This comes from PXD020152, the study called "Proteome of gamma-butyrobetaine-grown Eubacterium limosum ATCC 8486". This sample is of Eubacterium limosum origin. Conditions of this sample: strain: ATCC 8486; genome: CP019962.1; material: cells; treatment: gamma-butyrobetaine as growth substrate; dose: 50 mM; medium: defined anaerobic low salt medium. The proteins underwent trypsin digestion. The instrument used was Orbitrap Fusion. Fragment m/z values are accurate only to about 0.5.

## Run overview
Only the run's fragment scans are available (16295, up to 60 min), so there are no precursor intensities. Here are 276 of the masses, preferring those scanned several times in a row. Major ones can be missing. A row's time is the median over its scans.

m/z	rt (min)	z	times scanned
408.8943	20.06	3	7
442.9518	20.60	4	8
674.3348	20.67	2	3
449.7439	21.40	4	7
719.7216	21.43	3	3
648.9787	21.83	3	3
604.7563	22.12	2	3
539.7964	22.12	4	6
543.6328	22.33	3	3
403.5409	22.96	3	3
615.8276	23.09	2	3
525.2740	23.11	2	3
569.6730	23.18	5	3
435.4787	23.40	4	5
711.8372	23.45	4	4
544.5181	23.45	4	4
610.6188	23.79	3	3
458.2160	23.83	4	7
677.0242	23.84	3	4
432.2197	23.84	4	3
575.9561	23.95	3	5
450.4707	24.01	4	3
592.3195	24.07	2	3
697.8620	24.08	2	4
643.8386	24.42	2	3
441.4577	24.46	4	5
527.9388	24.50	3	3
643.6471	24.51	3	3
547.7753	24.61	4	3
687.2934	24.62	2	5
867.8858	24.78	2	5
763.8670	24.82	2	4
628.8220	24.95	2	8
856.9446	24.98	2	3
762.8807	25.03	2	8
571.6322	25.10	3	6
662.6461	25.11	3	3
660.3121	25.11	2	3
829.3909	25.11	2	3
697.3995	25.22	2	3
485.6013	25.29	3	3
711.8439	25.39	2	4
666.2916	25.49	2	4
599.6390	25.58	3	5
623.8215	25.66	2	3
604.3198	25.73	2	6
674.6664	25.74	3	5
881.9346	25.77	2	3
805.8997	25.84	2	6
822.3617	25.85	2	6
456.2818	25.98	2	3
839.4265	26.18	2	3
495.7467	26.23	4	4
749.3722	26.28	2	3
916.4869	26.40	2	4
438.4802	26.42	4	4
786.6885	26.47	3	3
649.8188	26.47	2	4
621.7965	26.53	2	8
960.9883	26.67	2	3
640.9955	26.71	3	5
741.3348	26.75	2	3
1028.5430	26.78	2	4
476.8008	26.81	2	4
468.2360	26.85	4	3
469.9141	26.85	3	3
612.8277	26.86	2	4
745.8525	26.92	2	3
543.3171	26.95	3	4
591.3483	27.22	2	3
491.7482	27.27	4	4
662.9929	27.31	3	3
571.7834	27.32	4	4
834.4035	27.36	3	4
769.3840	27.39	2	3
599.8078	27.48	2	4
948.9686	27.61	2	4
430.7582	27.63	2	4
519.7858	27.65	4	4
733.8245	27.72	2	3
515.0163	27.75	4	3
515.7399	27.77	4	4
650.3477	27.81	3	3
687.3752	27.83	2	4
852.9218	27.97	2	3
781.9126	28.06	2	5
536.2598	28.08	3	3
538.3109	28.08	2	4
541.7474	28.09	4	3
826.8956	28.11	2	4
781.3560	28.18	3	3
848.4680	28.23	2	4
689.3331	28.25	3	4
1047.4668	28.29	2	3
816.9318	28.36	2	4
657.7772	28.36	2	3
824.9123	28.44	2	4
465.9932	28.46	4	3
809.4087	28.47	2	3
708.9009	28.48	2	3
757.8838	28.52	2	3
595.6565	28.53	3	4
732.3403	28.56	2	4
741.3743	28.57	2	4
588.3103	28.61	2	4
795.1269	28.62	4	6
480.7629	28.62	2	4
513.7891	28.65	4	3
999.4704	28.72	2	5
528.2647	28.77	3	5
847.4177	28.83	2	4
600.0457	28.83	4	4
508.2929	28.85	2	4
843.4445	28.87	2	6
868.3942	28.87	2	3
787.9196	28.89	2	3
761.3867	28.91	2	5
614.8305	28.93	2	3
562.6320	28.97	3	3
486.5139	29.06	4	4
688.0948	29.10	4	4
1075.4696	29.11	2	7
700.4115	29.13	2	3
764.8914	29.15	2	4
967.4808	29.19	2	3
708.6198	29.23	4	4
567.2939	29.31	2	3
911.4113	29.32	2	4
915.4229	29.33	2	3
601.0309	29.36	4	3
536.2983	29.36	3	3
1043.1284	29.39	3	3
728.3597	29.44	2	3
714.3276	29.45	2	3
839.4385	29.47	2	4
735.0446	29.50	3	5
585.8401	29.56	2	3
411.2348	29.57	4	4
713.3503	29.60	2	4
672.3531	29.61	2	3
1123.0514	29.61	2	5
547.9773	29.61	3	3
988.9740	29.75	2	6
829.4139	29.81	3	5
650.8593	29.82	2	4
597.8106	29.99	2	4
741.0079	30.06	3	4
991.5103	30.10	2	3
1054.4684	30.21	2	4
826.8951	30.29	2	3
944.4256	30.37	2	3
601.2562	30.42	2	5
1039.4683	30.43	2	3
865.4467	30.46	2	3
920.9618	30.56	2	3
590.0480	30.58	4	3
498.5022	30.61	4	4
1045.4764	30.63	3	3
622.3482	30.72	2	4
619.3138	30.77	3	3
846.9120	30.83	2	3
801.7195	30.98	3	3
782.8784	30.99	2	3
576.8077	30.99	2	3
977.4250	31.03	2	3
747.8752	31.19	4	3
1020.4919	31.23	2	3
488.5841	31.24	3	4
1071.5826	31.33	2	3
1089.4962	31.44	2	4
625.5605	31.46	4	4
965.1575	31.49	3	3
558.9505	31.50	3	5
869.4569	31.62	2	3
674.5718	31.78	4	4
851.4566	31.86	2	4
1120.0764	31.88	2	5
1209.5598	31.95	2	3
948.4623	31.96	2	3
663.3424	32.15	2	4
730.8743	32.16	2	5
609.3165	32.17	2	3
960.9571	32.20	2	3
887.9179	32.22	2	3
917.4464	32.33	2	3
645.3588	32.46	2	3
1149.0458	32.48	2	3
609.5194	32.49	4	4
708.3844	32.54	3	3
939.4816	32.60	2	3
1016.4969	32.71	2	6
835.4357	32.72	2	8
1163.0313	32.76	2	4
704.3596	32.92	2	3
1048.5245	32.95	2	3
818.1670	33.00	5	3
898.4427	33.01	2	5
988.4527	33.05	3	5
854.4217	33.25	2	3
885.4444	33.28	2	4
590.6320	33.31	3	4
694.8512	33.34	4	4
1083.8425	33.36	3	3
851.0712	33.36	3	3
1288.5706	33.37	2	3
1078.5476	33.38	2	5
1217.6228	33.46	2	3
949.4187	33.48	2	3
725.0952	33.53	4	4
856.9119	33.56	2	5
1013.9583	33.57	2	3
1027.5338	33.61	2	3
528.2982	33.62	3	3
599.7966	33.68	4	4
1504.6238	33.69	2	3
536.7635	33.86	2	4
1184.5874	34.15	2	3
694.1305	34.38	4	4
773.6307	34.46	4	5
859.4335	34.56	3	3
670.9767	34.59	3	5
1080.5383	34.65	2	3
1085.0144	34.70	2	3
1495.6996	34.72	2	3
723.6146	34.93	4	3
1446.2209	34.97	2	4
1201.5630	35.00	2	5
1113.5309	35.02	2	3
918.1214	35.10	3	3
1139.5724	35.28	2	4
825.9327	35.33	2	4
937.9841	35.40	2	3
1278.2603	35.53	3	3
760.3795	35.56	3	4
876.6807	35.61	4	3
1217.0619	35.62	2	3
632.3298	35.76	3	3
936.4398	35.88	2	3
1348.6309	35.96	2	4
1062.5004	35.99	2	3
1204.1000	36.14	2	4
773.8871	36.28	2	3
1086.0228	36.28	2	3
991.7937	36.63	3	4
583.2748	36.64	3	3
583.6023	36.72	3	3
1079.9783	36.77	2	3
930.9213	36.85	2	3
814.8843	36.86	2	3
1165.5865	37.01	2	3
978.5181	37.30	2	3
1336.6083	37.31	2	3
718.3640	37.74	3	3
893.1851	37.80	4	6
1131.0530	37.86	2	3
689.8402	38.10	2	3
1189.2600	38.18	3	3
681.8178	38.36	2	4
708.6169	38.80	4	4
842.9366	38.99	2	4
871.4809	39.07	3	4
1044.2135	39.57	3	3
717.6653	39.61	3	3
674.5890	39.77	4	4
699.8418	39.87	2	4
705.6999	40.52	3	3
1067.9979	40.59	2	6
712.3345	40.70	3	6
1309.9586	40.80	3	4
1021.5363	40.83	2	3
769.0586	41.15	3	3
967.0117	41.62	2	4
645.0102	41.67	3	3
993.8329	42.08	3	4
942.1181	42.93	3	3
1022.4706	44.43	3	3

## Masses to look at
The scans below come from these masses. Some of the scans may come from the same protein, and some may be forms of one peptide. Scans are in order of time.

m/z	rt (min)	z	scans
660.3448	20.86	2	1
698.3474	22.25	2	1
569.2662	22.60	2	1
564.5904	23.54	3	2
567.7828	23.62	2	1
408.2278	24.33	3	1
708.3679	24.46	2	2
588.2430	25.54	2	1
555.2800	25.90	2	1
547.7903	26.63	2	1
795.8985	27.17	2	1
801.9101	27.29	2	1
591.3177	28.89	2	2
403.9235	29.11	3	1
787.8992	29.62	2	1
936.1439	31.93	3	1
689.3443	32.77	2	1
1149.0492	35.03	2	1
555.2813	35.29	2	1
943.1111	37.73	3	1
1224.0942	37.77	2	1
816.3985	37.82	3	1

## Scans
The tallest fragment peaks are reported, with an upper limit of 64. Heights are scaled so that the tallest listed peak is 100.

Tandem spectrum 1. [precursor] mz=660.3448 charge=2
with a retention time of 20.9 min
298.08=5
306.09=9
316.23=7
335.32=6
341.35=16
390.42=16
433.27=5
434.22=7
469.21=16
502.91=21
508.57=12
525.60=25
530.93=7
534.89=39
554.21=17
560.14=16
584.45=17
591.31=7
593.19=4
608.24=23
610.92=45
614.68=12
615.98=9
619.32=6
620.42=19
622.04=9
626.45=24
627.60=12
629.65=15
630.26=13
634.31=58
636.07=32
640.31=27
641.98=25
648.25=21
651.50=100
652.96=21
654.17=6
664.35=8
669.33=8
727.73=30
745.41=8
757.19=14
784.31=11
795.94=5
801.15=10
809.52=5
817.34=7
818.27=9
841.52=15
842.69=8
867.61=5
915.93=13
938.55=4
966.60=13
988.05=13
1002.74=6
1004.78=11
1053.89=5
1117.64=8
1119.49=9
ID: VTDYGTVDKPPK
How sure: near certain, 99%
What each peak is: 298.08 is b3-H2O, 316.23 is b3, 341.35 is y3, 469.21 is y4, 502.91 is y9 2+, 584.45 is y5, 610.92 is y11 2+, 619.32 is b6-H2O, 651.50 is prec-H2O 2+, 784.31 is y7, 841.52 is y8, 842.69 is y8 13C, 1004.78 is y9, 1119.49 is y10

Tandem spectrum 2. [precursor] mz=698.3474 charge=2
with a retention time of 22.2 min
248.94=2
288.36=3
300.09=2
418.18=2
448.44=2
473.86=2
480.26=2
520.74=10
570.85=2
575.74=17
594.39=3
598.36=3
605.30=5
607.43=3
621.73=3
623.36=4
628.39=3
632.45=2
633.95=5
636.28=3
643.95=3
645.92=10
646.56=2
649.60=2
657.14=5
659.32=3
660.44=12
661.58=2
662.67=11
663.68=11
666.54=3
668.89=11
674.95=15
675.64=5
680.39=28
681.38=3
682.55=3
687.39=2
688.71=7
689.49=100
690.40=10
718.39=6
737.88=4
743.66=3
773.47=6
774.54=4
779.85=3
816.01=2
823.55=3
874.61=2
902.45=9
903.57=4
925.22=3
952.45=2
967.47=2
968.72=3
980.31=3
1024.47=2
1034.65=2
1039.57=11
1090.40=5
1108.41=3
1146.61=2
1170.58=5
ID: EVQHEINEEIR
How sure: near certain, 99%
What each peak is: 288.36 is y2, 520.74 is y8 2+, 605.30 is b5-H2O, 623.36 is b5, 660.44 is y5, 661.58 is y5 13C, 689.49 is prec-H2O 2+, 718.39 is b6-H2O, 773.47 is y6, 902.45 is y7, 903.57 is y7 13C, 1039.57 is y8, 1108.41 is b9

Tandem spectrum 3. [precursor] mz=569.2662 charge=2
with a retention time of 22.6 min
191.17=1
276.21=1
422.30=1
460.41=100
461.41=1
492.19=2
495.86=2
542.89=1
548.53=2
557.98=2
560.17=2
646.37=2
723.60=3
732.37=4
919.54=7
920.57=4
ID: FAPC[Carbamidomethyl]AVSEEK
How sure: very likely, 90%
What each peak is: 191.17 is a2, 276.21 is y2, 460.41 is y8 2+, 492.19 is y4, 560.17 is prec-H2O 2+, 646.37 is b6, 919.54 is y8, 920.57 is y8 13C

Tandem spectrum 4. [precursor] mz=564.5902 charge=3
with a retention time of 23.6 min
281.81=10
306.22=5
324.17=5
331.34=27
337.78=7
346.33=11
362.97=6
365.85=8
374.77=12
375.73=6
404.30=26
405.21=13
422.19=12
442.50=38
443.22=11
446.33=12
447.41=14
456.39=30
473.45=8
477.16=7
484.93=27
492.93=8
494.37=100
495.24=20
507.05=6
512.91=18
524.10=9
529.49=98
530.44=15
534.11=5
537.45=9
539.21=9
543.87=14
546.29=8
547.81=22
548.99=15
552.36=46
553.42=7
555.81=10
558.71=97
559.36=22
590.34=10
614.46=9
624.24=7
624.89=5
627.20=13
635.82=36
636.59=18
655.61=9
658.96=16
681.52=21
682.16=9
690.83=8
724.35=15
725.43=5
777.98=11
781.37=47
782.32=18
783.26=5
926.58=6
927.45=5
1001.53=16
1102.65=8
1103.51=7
ID: HFHPATGYGYDDVGR
How sure: near certain, 99%
What each peak is: 331.34 is y3, 346.33 is b6 2+, 362.97 is y6 2+, 365.85 is b7-H2O 2+, 374.77 is b7 2+, 404.30 is b3-H2O, 422.19 is b3, 446.33 is y4, 447.41 is b8-H2O 2+, 456.39 is b8 2+, 484.93 is b9 2+, 558.71 is prec-H2O 3+, 590.34 is b5, 635.82 is y12 2+, 681.52 is b12 2+, 724.35 is y6, 725.43 is y6 13C, 777.98 is y14 2+, 781.37 is y7, 782.32 is y7 13C, 1001.53 is y9, 1102.65 is y10, 1103.51 is y10 13C

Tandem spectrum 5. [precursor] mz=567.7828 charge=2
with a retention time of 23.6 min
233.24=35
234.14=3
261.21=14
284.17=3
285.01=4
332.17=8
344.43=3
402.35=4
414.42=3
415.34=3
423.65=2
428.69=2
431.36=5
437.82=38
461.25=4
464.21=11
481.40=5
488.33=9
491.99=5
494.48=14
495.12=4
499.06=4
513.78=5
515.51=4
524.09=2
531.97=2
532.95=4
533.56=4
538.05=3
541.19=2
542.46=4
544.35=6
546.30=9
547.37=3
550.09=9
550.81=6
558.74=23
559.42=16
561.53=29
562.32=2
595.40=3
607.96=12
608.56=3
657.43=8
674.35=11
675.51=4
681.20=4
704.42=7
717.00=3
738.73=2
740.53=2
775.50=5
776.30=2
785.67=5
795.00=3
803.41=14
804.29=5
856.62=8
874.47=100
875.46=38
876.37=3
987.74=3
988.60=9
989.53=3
ID: FIAEQDFHK
How sure: near certain, 99%
What each peak is: 233.24 is a2, 261.21 is b2, 284.17 is y2, 332.17 is b3, 431.36 is y3, 437.82 is y7 2+, 461.25 is b4, 494.48 is y8 2+, 546.30 is y4, 547.37 is y4 13C, 558.74 is prec-H2O 2+, 657.43 is y5-NH3, 674.35 is y5, 675.51 is y5 13C, 704.42 is b6, 803.41 is y6, 804.29 is y6 13C, 874.47 is y7, 875.46 is y7 13C, 988.60 is b8, 989.53 is b8 13C

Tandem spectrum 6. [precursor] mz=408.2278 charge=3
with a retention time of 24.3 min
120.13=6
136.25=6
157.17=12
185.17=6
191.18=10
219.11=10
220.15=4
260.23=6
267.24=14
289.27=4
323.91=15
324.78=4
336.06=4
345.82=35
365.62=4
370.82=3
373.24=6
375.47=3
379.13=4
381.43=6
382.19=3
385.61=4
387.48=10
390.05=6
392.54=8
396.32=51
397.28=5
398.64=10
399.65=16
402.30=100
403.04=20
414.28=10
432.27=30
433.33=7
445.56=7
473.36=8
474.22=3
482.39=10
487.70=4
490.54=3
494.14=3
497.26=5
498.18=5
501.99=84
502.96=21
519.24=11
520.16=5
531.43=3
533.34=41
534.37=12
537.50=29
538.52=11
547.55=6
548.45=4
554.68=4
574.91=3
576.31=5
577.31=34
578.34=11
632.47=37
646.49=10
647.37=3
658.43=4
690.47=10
ID: KADVYITGDLK
How sure: near certain, 99%
What each peak is: 260.23 is y2, 267.24 is y5 2+, 289.27 is b5 2+, 323.91 is y6 2+, 345.82 is b6 2+, 387.48 is b7-H2O 2+, 396.32 is b7 2+, 402.30 is prec-H2O 3+, 414.28 is b4, 432.27 is y4, 433.33 is y4 13C, 473.36 is b9-H2O 2+, 482.39 is b9 2+, 533.34 is y5, 534.37 is y5 13C, 577.31 is b5, 578.34 is b5 13C, 646.49 is y6, 647.37 is y6 13C, 690.47 is b6

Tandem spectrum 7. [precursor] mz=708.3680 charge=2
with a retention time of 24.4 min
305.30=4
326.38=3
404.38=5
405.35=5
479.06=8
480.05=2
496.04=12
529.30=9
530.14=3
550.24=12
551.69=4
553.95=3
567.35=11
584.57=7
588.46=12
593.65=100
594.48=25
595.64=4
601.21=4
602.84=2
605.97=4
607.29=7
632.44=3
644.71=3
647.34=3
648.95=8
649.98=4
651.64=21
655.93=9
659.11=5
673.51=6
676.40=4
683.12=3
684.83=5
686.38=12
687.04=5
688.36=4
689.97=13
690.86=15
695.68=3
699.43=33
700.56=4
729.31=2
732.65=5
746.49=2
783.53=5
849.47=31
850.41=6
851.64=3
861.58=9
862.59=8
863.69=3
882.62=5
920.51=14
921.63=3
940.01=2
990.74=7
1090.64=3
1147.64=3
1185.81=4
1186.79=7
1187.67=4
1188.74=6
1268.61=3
ID: NPGGGLAPTGGYVAGK
How sure: very likely, 90%
What each peak is: 326.38 is b4, 479.06 is b6-NH3, 480.05 is b6-NH3 13C, 496.04 is b6, 550.24 is b7-NH3, 567.35 is b7, 647.34 is b8-NH3, 651.64 is y15 2+ or y7, 699.43 is prec-H2O 2+, 849.47 is y9, 850.41 is y9 13C, 861.58 is b11-H2O, 920.51 is y10, 921.63 is y10 13C, 1090.64 is y12, 1147.64 is y13, 1186.79 is y14-H2O

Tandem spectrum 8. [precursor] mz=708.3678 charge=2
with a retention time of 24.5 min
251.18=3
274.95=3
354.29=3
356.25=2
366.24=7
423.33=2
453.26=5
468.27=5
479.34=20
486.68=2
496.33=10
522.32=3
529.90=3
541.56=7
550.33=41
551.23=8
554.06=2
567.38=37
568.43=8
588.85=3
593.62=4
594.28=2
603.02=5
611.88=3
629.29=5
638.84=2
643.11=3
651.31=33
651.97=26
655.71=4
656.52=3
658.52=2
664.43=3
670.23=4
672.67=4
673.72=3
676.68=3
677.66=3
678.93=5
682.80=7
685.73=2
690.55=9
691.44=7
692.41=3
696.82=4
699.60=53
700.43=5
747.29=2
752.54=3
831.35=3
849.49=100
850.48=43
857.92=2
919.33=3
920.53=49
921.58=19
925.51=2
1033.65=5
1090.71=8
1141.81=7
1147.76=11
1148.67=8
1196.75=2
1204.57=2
The same precursor as scan 7 and at about the same time. Shared peaks include that scan's b6, b7, y9, y10, y12 and y13.
ID: NPGGGLAPTGGYVAGK
How sure: near certain, 99%
What each peak is: 251.18 is b3-H2O, 356.25 is y4-H2O, 366.24 is b5-NH3, 468.27 is a6, 479.34 is b6-NH3, 496.33 is b6, 550.33 is b7-NH3, 551.23 is b7-NH3 13C, 567.38 is b7, 568.43 is b7 13C, 603.02 is y14 2+, 651.31 is y7 or y15 2+, 664.43 is b8, 699.60 is prec-H2O 2+, 752.54 is y8, 849.49 is y9, 850.48 is y9 13C, 920.53 is y10, 921.58 is y10 13C, 1033.65 is y11, 1090.71 is y12, 1147.76 is y13, 1148.67 is y13 13C

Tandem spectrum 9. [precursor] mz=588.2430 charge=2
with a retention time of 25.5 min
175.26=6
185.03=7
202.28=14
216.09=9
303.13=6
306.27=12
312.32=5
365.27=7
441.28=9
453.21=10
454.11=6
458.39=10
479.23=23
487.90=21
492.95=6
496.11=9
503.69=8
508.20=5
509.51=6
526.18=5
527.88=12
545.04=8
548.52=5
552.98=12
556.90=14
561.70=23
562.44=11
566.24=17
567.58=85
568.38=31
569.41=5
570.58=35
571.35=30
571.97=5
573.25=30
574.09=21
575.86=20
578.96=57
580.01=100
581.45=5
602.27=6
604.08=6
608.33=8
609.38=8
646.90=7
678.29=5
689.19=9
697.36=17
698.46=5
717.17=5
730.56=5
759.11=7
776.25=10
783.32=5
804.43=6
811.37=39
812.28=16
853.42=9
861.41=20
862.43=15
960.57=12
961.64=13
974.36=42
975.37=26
ID: SNYNEDFMR
How sure: near certain, 99%
What each peak is: 175.26 is y1, 185.03 is b2-NH3, 202.28 is b2, 306.27 is y2, 365.27 is b3, 453.21 is y3, 479.23 is b4, 487.90 is y7 2+, 545.04 is y8 2+, 578.96 is prec-H2O 2+, 608.33 is b5, 697.36 is y5, 698.46 is y5 13C, 811.37 is y6, 812.28 is y6 13C, 853.42 is b7-NH3, 974.36 is y7, 975.37 is y7 13C

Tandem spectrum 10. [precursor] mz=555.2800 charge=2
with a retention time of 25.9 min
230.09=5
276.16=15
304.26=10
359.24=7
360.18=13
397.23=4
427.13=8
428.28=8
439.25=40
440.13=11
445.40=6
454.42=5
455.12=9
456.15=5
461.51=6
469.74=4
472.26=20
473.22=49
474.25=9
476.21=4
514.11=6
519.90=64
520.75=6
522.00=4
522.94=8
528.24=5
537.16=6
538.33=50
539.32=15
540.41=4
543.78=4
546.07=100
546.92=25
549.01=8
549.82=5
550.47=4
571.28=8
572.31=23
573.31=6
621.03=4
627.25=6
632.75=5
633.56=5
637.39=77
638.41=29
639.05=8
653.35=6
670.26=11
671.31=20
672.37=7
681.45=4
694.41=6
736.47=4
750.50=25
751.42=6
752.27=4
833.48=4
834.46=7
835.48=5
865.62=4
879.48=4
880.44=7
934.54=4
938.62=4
ID: IMDIVYDLQ
How sure: likely, 80%
What each peak is: 360.18 is b3, 473.22 is b4, 474.25 is b4 13C, 538.33 is y4, 539.32 is y4 13C, 546.07 is prec-H2O 2+, 572.31 is b5, 573.31 is b5 13C, 637.39 is y5, 638.41 is y5 13C, 750.50 is y6, 751.42 is y6 13C

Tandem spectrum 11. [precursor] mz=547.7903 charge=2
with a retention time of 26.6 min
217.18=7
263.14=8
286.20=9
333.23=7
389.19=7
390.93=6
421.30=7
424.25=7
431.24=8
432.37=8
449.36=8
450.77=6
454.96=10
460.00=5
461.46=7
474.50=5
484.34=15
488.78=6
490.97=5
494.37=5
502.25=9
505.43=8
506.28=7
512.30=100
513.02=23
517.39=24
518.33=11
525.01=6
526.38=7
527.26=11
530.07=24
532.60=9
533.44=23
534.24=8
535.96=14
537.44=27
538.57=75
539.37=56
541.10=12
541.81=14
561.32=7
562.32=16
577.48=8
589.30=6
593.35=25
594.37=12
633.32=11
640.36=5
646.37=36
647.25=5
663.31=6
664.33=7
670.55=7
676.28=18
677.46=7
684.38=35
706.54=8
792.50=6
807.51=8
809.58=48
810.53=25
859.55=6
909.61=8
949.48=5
Compared with scan 6, the neutral mass is about 128.10 Da lighter. The peaks in common include that scan's y5 and y6. Shifted by that mass: scan 6's b4 to 286.20 (b3 here), b5 to 449.36 (b4 here), b6 to 562.32 (b5 here).
ID: ADVYITGDLK
How sure: near certain, 99%
What each peak is: 286.20 is b3, 421.30 is a4, 431.24 is b4-H2O, 449.36 is b4, 454.96 is y8 2+, 512.30 is y9 2+, 533.44 is y5, 538.57 is prec-H2O 2+, 562.32 is b5, 646.37 is y6, 647.25 is y6 13C, 663.31 is b6, 792.50 is y7-NH3, 809.58 is y7, 810.53 is y7 13C

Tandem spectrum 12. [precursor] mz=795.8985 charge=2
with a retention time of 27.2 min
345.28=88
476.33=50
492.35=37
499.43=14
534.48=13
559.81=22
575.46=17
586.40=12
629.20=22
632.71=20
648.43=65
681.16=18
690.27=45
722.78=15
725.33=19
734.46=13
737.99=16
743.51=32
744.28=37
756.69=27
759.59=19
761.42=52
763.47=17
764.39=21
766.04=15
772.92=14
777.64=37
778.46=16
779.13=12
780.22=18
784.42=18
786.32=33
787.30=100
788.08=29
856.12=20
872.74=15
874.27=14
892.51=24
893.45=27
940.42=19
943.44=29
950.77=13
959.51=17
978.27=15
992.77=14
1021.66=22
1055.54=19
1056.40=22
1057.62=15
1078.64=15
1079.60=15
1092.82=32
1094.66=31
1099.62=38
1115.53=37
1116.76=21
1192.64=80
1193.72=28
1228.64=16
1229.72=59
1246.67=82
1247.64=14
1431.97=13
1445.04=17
ID: VIDANGEMLGVM[Oxidation]PTK
How sure: very likely, 90%
Competing matches: VIDANGEM[Oxidation]LGVMPTK - long shot, 5%
What each peak is under the best match: 345.28 is y3, 492.35 is y4, 648.43 is y6, 690.27 is y13 2+, 761.42 is y7, 787.30 is prec-H2O 2+, 892.51 is y8, 943.44 is b9, 1021.66 is y9, 1078.64 is y10, 1099.62 is b11, 1192.64 is y11, 1193.72 is y11 13C, 1228.64 is b12-H2O, 1246.67 is b12, 1247.64 is b12 13C

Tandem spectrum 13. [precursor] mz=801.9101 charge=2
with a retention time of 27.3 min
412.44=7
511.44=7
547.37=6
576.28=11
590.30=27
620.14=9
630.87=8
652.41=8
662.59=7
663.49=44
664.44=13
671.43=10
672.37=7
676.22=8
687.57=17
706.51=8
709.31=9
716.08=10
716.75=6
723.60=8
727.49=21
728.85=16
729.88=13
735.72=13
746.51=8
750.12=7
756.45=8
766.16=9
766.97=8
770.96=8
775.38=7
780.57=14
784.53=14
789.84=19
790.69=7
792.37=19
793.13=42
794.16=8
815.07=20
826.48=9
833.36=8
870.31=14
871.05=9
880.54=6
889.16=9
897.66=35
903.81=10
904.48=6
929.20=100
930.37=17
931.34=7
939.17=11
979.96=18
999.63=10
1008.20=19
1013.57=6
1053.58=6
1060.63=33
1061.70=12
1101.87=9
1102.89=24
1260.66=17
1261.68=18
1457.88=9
ID: NDISLYVAHTNLDK
How sure: near certain, 99%
What each peak is: 412.44 is b4-H2O, 590.30 is y5, 630.87 is y11 2+, 671.43 is b12 2+, 687.57 is y12 2+, 706.51 is b6, 727.49 is y6, 780.57 is y7-H2O, 793.13 is prec-H2O 2+, 880.54 is y8-NH3, 897.66 is y8, 1013.57 is b9, 1060.63 is y9, 1061.70 is y9 13C, 1260.66 is y11

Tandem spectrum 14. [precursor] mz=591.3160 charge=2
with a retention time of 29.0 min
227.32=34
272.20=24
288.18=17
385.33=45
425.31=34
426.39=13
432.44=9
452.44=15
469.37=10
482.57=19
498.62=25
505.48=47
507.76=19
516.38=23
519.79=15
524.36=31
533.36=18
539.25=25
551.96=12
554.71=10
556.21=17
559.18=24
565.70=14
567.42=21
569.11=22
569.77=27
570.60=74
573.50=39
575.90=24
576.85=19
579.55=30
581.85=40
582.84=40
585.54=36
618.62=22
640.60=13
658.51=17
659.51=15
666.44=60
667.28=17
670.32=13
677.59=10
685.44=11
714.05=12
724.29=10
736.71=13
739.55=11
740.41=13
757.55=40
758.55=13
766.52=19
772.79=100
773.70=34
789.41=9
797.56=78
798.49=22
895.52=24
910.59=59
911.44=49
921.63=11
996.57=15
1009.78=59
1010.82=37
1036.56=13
ID: TAVLMAAVYDK
How sure: near certain, 99%
What each peak is: 272.20 is b3, 385.33 is b4, 425.31 is y3, 426.39 is y3 13C, 505.48 is y9 2+, 516.38 is b5, 524.36 is y4, 658.51 is b7, 666.44 is y6, 667.28 is y6 13C, 739.55 is b8-H2O, 757.55 is b8, 758.55 is b8 13C, 797.56 is y7, 798.49 is y7 13C, 910.59 is y8, 1009.78 is y9, 1010.82 is y9 13C

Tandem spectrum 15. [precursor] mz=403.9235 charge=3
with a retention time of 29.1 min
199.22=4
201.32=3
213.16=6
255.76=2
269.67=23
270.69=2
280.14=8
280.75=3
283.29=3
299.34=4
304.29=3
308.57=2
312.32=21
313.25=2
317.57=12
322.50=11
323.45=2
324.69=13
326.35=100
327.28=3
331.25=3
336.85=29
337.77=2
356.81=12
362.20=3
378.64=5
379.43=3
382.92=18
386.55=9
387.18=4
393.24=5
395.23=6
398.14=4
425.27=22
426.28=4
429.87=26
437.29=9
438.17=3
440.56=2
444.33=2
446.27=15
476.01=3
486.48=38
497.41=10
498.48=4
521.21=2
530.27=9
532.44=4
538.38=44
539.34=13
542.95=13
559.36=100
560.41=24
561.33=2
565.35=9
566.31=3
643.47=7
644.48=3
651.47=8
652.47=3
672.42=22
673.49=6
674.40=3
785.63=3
ID: KAPQLILDAIK
How sure: near certain, 99%
What each peak is: 269.67 is b5 2+, 326.35 is b6 2+, 331.25 is y3, 336.85 is y6 2+, 382.92 is b7 2+, 393.24 is y7 2+, 425.27 is b4, 426.28 is b4 13C, 446.27 is y4, 538.38 is b5, 539.34 is b5 13C, 559.36 is y5, 560.41 is y5 13C, 651.47 is b6, 652.47 is b6 13C, 672.42 is y6, 673.49 is y6 13C, 785.63 is y7

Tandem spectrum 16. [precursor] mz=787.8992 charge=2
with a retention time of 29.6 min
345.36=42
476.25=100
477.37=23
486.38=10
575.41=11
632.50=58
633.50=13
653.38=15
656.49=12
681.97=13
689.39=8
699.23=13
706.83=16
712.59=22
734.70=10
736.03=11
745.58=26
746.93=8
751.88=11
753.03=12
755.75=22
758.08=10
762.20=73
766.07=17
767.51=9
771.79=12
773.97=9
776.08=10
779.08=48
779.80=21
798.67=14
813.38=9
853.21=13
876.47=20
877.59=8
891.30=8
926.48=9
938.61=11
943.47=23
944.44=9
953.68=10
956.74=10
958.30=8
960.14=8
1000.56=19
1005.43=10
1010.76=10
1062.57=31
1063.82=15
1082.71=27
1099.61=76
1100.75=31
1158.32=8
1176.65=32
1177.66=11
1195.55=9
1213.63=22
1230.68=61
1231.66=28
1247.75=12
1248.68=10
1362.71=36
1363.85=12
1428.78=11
Relative to scan 12, this peptide measures about 16.00 Da lighter. Shared peaks include that scan's b9, b11 and y3. Moved by the same mass: that scan's b12 to 1230.68, y4 to 476.25, y6 to 632.50, y7 to 745.58, y8 to 876.47.
ID: VIDANGEMLGVMPTK
How sure: near certain, 99%
What each peak is: 345.36 is y3, 476.25 is y4, 477.37 is y4 13C, 575.41 is y5, 632.50 is y6, 633.50 is y6 13C, 681.97 is y13 2+, 745.58 is y7, 779.08 is prec-H2O 2+, 813.38 is b8-NH3, 876.47 is y8, 877.59 is y8 13C, 926.48 is b9-NH3, 943.47 is b9, 944.44 is b9 13C, 1000.56 is b10, 1005.43 is y9, 1062.57 is y10, 1099.61 is b11, 1100.75 is b11 13C, 1176.65 is y11, 1177.66 is y11 13C, 1213.63 is b12-NH3, 1230.68 is b12, 1231.66 is b12 13C, 1247.75 is y12, 1248.68 is y12 13C, 1362.71 is y13, 1363.85 is y13 13C, 1428.78 is b14

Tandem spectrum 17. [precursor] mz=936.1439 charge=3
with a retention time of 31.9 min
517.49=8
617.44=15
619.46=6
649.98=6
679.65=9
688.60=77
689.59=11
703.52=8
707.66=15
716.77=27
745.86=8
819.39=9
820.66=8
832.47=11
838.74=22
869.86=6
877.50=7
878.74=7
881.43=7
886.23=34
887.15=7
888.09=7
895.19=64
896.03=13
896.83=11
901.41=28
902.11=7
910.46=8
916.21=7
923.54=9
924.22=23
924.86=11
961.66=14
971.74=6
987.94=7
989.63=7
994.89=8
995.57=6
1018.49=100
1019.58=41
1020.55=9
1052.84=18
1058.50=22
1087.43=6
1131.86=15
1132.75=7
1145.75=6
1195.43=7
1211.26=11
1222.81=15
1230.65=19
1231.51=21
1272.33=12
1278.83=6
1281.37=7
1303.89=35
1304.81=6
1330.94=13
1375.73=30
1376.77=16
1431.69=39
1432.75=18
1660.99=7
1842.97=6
ID: TVGQGTFKPLEGTDPFIGEEGEVATVK
How sure: near certain, 99%
What each peak is: 517.49 is y5, 649.98 is b13-H2O 2+, 688.60 is y13 2+, 703.52 is y7, 707.66 is b14-H2O 2+, 716.77 is b14 2+, 745.86 is y14 2+, 819.39 is b8, 832.47 is y8, 838.74 is b16 2+, 886.23 is b17-H2O 2+, 895.19 is b17 2+, 923.54 is b18 2+, 961.66 is y9, 987.94 is b19 2+, 994.89 is y19 2+, 1018.49 is y10, 1019.58 is y10 13C, 1052.84 is b20 2+, 1058.50 is y20 2+, 1145.75 is b22 2+, 1195.43 is b23 2+, 1211.26 is y23 2+, 1230.65 is b24 2+, 1272.33 is b25-H2O 2+, 1278.83 is y12, 1281.37 is b25 2+, 1303.89 is y25 2+, 1330.94 is b26 2+, 1375.73 is y13, 1376.77 is y13 13C, 1431.69 is b14, 1432.75 is b14 13C

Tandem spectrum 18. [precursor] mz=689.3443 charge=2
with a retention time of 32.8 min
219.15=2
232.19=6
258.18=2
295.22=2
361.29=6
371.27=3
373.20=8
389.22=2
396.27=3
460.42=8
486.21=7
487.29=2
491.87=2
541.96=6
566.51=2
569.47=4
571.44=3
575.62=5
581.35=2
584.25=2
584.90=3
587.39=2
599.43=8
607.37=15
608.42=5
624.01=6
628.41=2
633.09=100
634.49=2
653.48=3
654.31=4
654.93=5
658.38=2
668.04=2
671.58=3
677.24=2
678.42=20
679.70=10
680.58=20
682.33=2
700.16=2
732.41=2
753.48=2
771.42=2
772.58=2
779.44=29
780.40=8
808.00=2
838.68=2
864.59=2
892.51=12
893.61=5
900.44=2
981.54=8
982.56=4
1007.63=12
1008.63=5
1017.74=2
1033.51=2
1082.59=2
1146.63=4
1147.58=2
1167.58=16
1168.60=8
ID: LPC[Carbamidomethyl]DLTAFVEGR
How sure: near certain, 99%
What each peak is: 232.19 is y2, 361.29 is y3, 371.27 is b3, 460.42 is y4, 486.21 is b4, 487.29 is b4 13C, 571.44 is a5, 581.35 is b5-H2O, 599.43 is b5, 607.37 is y5, 608.42 is y5 13C, 633.09 is y11 2+, 678.42 is y6, 680.58 is prec-H2O 2+, 682.33 is b6-H2O, 771.42 is b7, 779.44 is y7, 780.40 is y7 13C, 892.51 is y8, 893.61 is y8 13C, 900.44 is b8-H2O, 1007.63 is y9, 1008.63 is y9 13C, 1146.63 is b10, 1147.58 is b10 13C, 1167.58 is y10, 1168.60 is y10 13C

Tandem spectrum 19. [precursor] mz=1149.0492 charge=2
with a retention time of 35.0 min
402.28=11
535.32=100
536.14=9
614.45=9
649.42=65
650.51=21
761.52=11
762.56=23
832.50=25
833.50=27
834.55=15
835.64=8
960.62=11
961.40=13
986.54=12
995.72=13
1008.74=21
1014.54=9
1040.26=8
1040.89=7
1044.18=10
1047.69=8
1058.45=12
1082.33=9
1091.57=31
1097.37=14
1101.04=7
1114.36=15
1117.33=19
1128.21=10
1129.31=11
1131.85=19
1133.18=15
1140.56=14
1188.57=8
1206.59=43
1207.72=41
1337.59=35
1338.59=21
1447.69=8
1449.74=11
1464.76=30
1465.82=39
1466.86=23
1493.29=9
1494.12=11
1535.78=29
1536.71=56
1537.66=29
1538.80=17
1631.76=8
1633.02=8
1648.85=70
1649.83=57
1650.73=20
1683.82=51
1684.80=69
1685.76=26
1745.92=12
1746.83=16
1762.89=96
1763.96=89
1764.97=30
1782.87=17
ID: IC[Carbamidomethyl]QLVFAQMDEEALNPYAGK
How sure: near certain, 99%
What each peak is: 402.28 is b3, 535.32 is y5, 536.14 is y5 13C, 614.45 is b5, 649.42 is y6, 650.51 is y6 13C, 761.52 is b6, 762.56 is y7, 832.50 is b7, 833.50 is y8, 834.55 is y8 13C, 960.62 is b8, 1091.57 is y10 or b9, 1206.59 is y11, 1207.72 is y11 13C, 1337.59 is y12, 1338.59 is y12 13C, 1447.69 is b12-NH3 or y13-H2O, 1464.76 is b12, 1465.82 is y13, 1466.86 is y13 13C, 1535.78 is b13, 1536.71 is y14, 1537.66 is y14 13C, 1631.76 is b14-NH3, 1648.85 is b14, 1649.83 is b14 13C, 1683.82 is y15, 1745.92 is b15-NH3, 1746.83 is b15-NH3 13C, 1762.89 is b15, 1763.96 is b15 13C, 1782.87 is y16

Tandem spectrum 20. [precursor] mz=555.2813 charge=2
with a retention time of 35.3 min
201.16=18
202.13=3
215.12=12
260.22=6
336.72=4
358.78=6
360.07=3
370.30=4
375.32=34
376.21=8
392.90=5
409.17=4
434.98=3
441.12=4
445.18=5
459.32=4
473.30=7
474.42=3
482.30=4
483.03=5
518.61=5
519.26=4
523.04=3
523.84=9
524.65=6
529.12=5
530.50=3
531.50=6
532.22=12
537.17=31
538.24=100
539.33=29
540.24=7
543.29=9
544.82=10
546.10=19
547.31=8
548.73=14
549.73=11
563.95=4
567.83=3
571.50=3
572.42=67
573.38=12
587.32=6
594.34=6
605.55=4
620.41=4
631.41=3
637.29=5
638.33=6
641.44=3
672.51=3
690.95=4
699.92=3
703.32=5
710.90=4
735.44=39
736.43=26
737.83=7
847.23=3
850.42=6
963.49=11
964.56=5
ID: IMDIVYDLQ
How sure: near certain, 99%
What each peak is: 260.22 is y2, 360.07 is b3, 375.32 is y3, 376.21 is y3 13C, 473.30 is b4, 538.24 is y4, 539.33 is y4 13C, 546.10 is prec-H2O 2+, 572.42 is b5, 573.38 is b5 13C, 620.41 is y5-NH3, 637.29 is y5, 735.44 is b6, 850.42 is b7, 963.49 is b8, 964.56 is b8 13C

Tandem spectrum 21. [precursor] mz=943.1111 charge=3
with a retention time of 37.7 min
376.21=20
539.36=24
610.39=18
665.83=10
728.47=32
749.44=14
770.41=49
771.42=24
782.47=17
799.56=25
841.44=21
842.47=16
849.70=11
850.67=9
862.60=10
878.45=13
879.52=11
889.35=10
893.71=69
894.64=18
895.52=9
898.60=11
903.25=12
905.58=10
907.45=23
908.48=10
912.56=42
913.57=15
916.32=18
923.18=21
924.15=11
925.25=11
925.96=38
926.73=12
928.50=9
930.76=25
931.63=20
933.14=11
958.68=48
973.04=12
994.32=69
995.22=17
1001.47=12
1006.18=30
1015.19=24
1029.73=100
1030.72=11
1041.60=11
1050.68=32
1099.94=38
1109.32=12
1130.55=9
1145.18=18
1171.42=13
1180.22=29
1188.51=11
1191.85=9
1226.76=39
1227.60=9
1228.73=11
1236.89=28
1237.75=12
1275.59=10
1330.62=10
ID: NGAIIC[Carbamidomethyl]VAPTEEIAEEFAAAC[Carbamidomethyl]AYSNR
How sure: very likely, 90%
What each peak is: 376.21 is y3, 539.36 is y4, 610.39 is y5, 728.47 is b7, 770.41 is y6, 771.42 is y6 13C, 782.47 is b8-NH3, 799.56 is b8, 841.44 is y7, 849.70 is b16 2+, 912.56 is y8, 913.57 is y8 13C, 916.32 is y16 2+, 923.18 is b17 2+, 958.68 is b18 2+, 994.32 is b19 2+, 1006.18 is y18-H2O 2+, 1015.19 is y18 2+, 1029.73 is b20 2+, 1050.68 is y19 2+, 1099.94 is y20 2+, 1130.55 is y10, 1145.18 is b22 2+, 1180.22 is y21 2+, 1226.76 is b23 2+, 1236.89 is y22 2+

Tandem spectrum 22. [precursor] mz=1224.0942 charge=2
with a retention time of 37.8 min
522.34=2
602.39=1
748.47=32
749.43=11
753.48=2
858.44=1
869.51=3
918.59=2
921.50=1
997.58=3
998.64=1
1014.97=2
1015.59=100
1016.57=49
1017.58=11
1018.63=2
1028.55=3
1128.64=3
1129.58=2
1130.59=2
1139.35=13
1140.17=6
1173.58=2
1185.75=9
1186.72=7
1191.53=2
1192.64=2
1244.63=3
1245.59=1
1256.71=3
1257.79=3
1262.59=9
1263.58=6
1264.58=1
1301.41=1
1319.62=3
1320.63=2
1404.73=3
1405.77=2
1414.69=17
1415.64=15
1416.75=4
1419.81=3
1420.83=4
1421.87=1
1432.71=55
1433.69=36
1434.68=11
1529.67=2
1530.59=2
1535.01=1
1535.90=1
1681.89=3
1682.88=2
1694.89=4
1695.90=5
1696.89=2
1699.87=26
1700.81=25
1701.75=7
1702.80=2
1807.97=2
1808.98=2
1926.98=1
ID: GLPDEQIC[Carbamidomethyl]DYAGIPGIPEFLDK
How sure: near certain, 99%
What each peak is: 522.34 is y4, 748.47 is y6, 749.43 is y6 13C, 753.48 is b7, 918.59 is y8, 997.58 is y9-H2O, 1015.59 is y9, 1016.57 is y9 13C, 1028.55 is b9, 1128.64 is y10, 1129.58 is y10 13C, 1139.35 is y20 2+, 1173.58 is b10-H2O, 1185.75 is y11, 1186.72 is y11 13C, 1191.53 is b10, 1192.64 is b10 13C, 1244.63 is b11-H2O, 1256.71 is y12, 1257.79 is y12 13C, 1262.59 is b11, 1263.58 is b11 13C, 1319.62 is b12, 1320.63 is b12 13C, 1404.73 is a13, 1414.69 is b13-H2O, 1419.81 is y13, 1432.71 is b13, 1433.69 is b13 13C, 1529.67 is b14, 1530.59 is b14 13C, 1681.89 is b16-H2O, 1694.89 is y15, 1695.90 is y15 13C, 1699.87 is b16, 1700.81 is b16 13C, 1807.97 is y16, 1808.98 is y16 13C

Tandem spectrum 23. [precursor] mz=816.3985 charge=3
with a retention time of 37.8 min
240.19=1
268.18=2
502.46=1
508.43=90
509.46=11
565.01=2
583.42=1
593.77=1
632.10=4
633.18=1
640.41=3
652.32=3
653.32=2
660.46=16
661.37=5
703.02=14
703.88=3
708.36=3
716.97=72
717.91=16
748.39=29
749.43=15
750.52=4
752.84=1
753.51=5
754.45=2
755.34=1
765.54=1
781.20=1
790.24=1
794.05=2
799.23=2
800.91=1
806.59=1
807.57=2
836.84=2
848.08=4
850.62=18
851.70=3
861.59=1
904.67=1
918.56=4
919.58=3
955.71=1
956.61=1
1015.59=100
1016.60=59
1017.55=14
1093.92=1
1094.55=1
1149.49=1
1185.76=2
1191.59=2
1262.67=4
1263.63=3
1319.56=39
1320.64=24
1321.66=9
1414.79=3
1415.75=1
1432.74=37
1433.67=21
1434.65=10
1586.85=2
Same neutral mass as scan 22, in a different charge state and at about the same time. The peaks in common include that scan's b7, b11, b12, b13, y6, y8, y9 and y11.
ID: GLPDEQIC[Carbamidomethyl]DYAGIPGIPEFLDK
How sure: very likely, 90%
What each peak is: 268.18 is b3, 508.43 is y9 2+, 632.10 is b11 2+, 640.41 is b6, 660.46 is b12 2+, 716.97 is b13 2+, 748.39 is y6, 749.43 is y6 13C, 753.51 is b7, 754.45 is b7 13C, 794.05 is b15 2+, 848.08 is y15 2+, 850.62 is b16 2+, 918.56 is y8, 1015.59 is y9, 1016.60 is y9 13C, 1185.76 is y11, 1262.67 is b11, 1263.63 is b11 13C, 1319.56 is b12, 1320.64 is b12 13C, 1414.79 is b13-H2O, 1415.75 is b13-H2O 13C, 1432.74 is b13, 1433.67 is b13 13C, 1586.85 is b15

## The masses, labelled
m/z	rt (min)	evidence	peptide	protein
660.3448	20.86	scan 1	VTDYGTVDKPPK	infC
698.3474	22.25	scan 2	EVQHEINEEIR	infC
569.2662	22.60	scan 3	FAPC[Carbamidomethyl]AVSEEK	Aminotransferase class I/II-fold pyridoxal phosphate-dependent enzyme (A0AAC9QWJ9)
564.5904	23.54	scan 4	HFHPATGYGYDDVGR	Methionine gamma-lyase family protein (A0AAC9QZ82)
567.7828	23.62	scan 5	FIAEQDFHK	Aminotransferase class I/II-fold pyridoxal phosphate-dependent enzyme (A0AAC9QWJ9)
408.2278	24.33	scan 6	KADVYITGDLK	GTP cyclohydrolase 1 type 2 homolog (A0ABT5UKA8)
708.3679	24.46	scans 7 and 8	NPGGGLAPTGGYVAGK	Methionine gamma-lyase family protein (A0AAC9QZ82)
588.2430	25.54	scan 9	SNYNEDFMR	GTP cyclohydrolase 1 type 2 homolog (A0ABT5UKA8)
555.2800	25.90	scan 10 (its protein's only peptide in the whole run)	IMDIVYDLQ (uncertain)	1-acyl-sn-glycerol-3-phosphate acyltransferase (A0AAC9W550), if the peptide is right (rests on one peptide)
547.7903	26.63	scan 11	ADVYITGDLK	GTP cyclohydrolase 1 type 2 homolog (A0ABT5UKA8)
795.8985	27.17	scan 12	VIDANGEMLGVM[Oxidation]PTK (site uncertain)	infC
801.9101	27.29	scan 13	NDISLYVAHTNLDK	GTP cyclohydrolase 1 type 2 homolog (A0ABT5UKA8)
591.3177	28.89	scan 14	TAVLMAAVYDK	Methionine gamma-lyase family protein (A0AAC9QZ82)
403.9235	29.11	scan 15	KAPQLILDAIK	Aminotransferase class I/II-fold pyridoxal phosphate-dependent enzyme (A0AAC9QWJ9)
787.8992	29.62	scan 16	VIDANGEMLGVMPTK	infC
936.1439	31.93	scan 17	TVGQGTFKPLEGTDPFIGEEGEVATVK	GTP cyclohydrolase 1 type 2 homolog (A0ABT5UKA8)
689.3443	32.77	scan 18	LPC[Carbamidomethyl]DLTAFVEGR	dcd
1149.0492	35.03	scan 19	IC[Carbamidomethyl]QLVFAQMDEEALNPYAGK	dcd
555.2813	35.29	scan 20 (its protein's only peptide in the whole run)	IMDIVYDLQ	1-acyl-sn-glycerol-3-phosphate acyltransferase (A0AAC9W550) (rests on one peptide)
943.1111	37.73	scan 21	NGAIIC[Carbamidomethyl]VAPTEEIAEEFAAAC[Carbamidomethyl]AYSNR	Aminotransferase class I/II-fold pyridoxal phosphate-dependent enzyme (A0AAC9QWJ9)
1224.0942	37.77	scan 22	GLPDEQIC[Carbamidomethyl]DYAGIPGIPEFLDK	Aminotransferase class I/II-fold pyridoxal phosphate-dependent enzyme (A0AAC9QWJ9)
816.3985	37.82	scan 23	GLPDEQIC[Carbamidomethyl]DYAGIPGIPEFLDK	Aminotransferase class I/II-fold pyridoxal phosphate-dependent enzyme (A0AAC9QWJ9)

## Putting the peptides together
- Scans 1, 2, 12 and 16: 3 peptides of Translation initiation factor IF-3 (infC, A0A6N3H199). These scans cover residues 26-36, 42-56 and 168-179 of its 195 residues.
- Scans 3, 5, 15, 21, 22 and 23: 5 peptides of Aminotransferase class I/II-fold pyridoxal phosphate-dependent enzyme (B2M23_15610, A0AAC9QWJ9). These scans cover residues 64-85, 269-294, 321-329, 389-398 and 401-411 of its 416 residues.
- Scans 4, 7, 8 and 14: 3 peptides of Methionine gamma-lyase family protein (B2M23_19815, A0AAC9QZ82). These scans cover residues 61-75, 244-259 and 306-316 of its 440 residues.
- Scans 6, 9, 11, 13 and 17: 5 peptides of GTP cyclohydrolase 1 type 2 homolog (PTZ04_03100, A0ABT5UKA8). These scans cover residues 93-106, 172-198, 304-314 and 362-370 of its 372 residues.
- Scans 18 and 19: 2 peptides of dCTP deaminase, dUMP-forming (dcd, A0AAC9W4D4). These scans cover residues 85-96 and 140-159 of its 180 residues.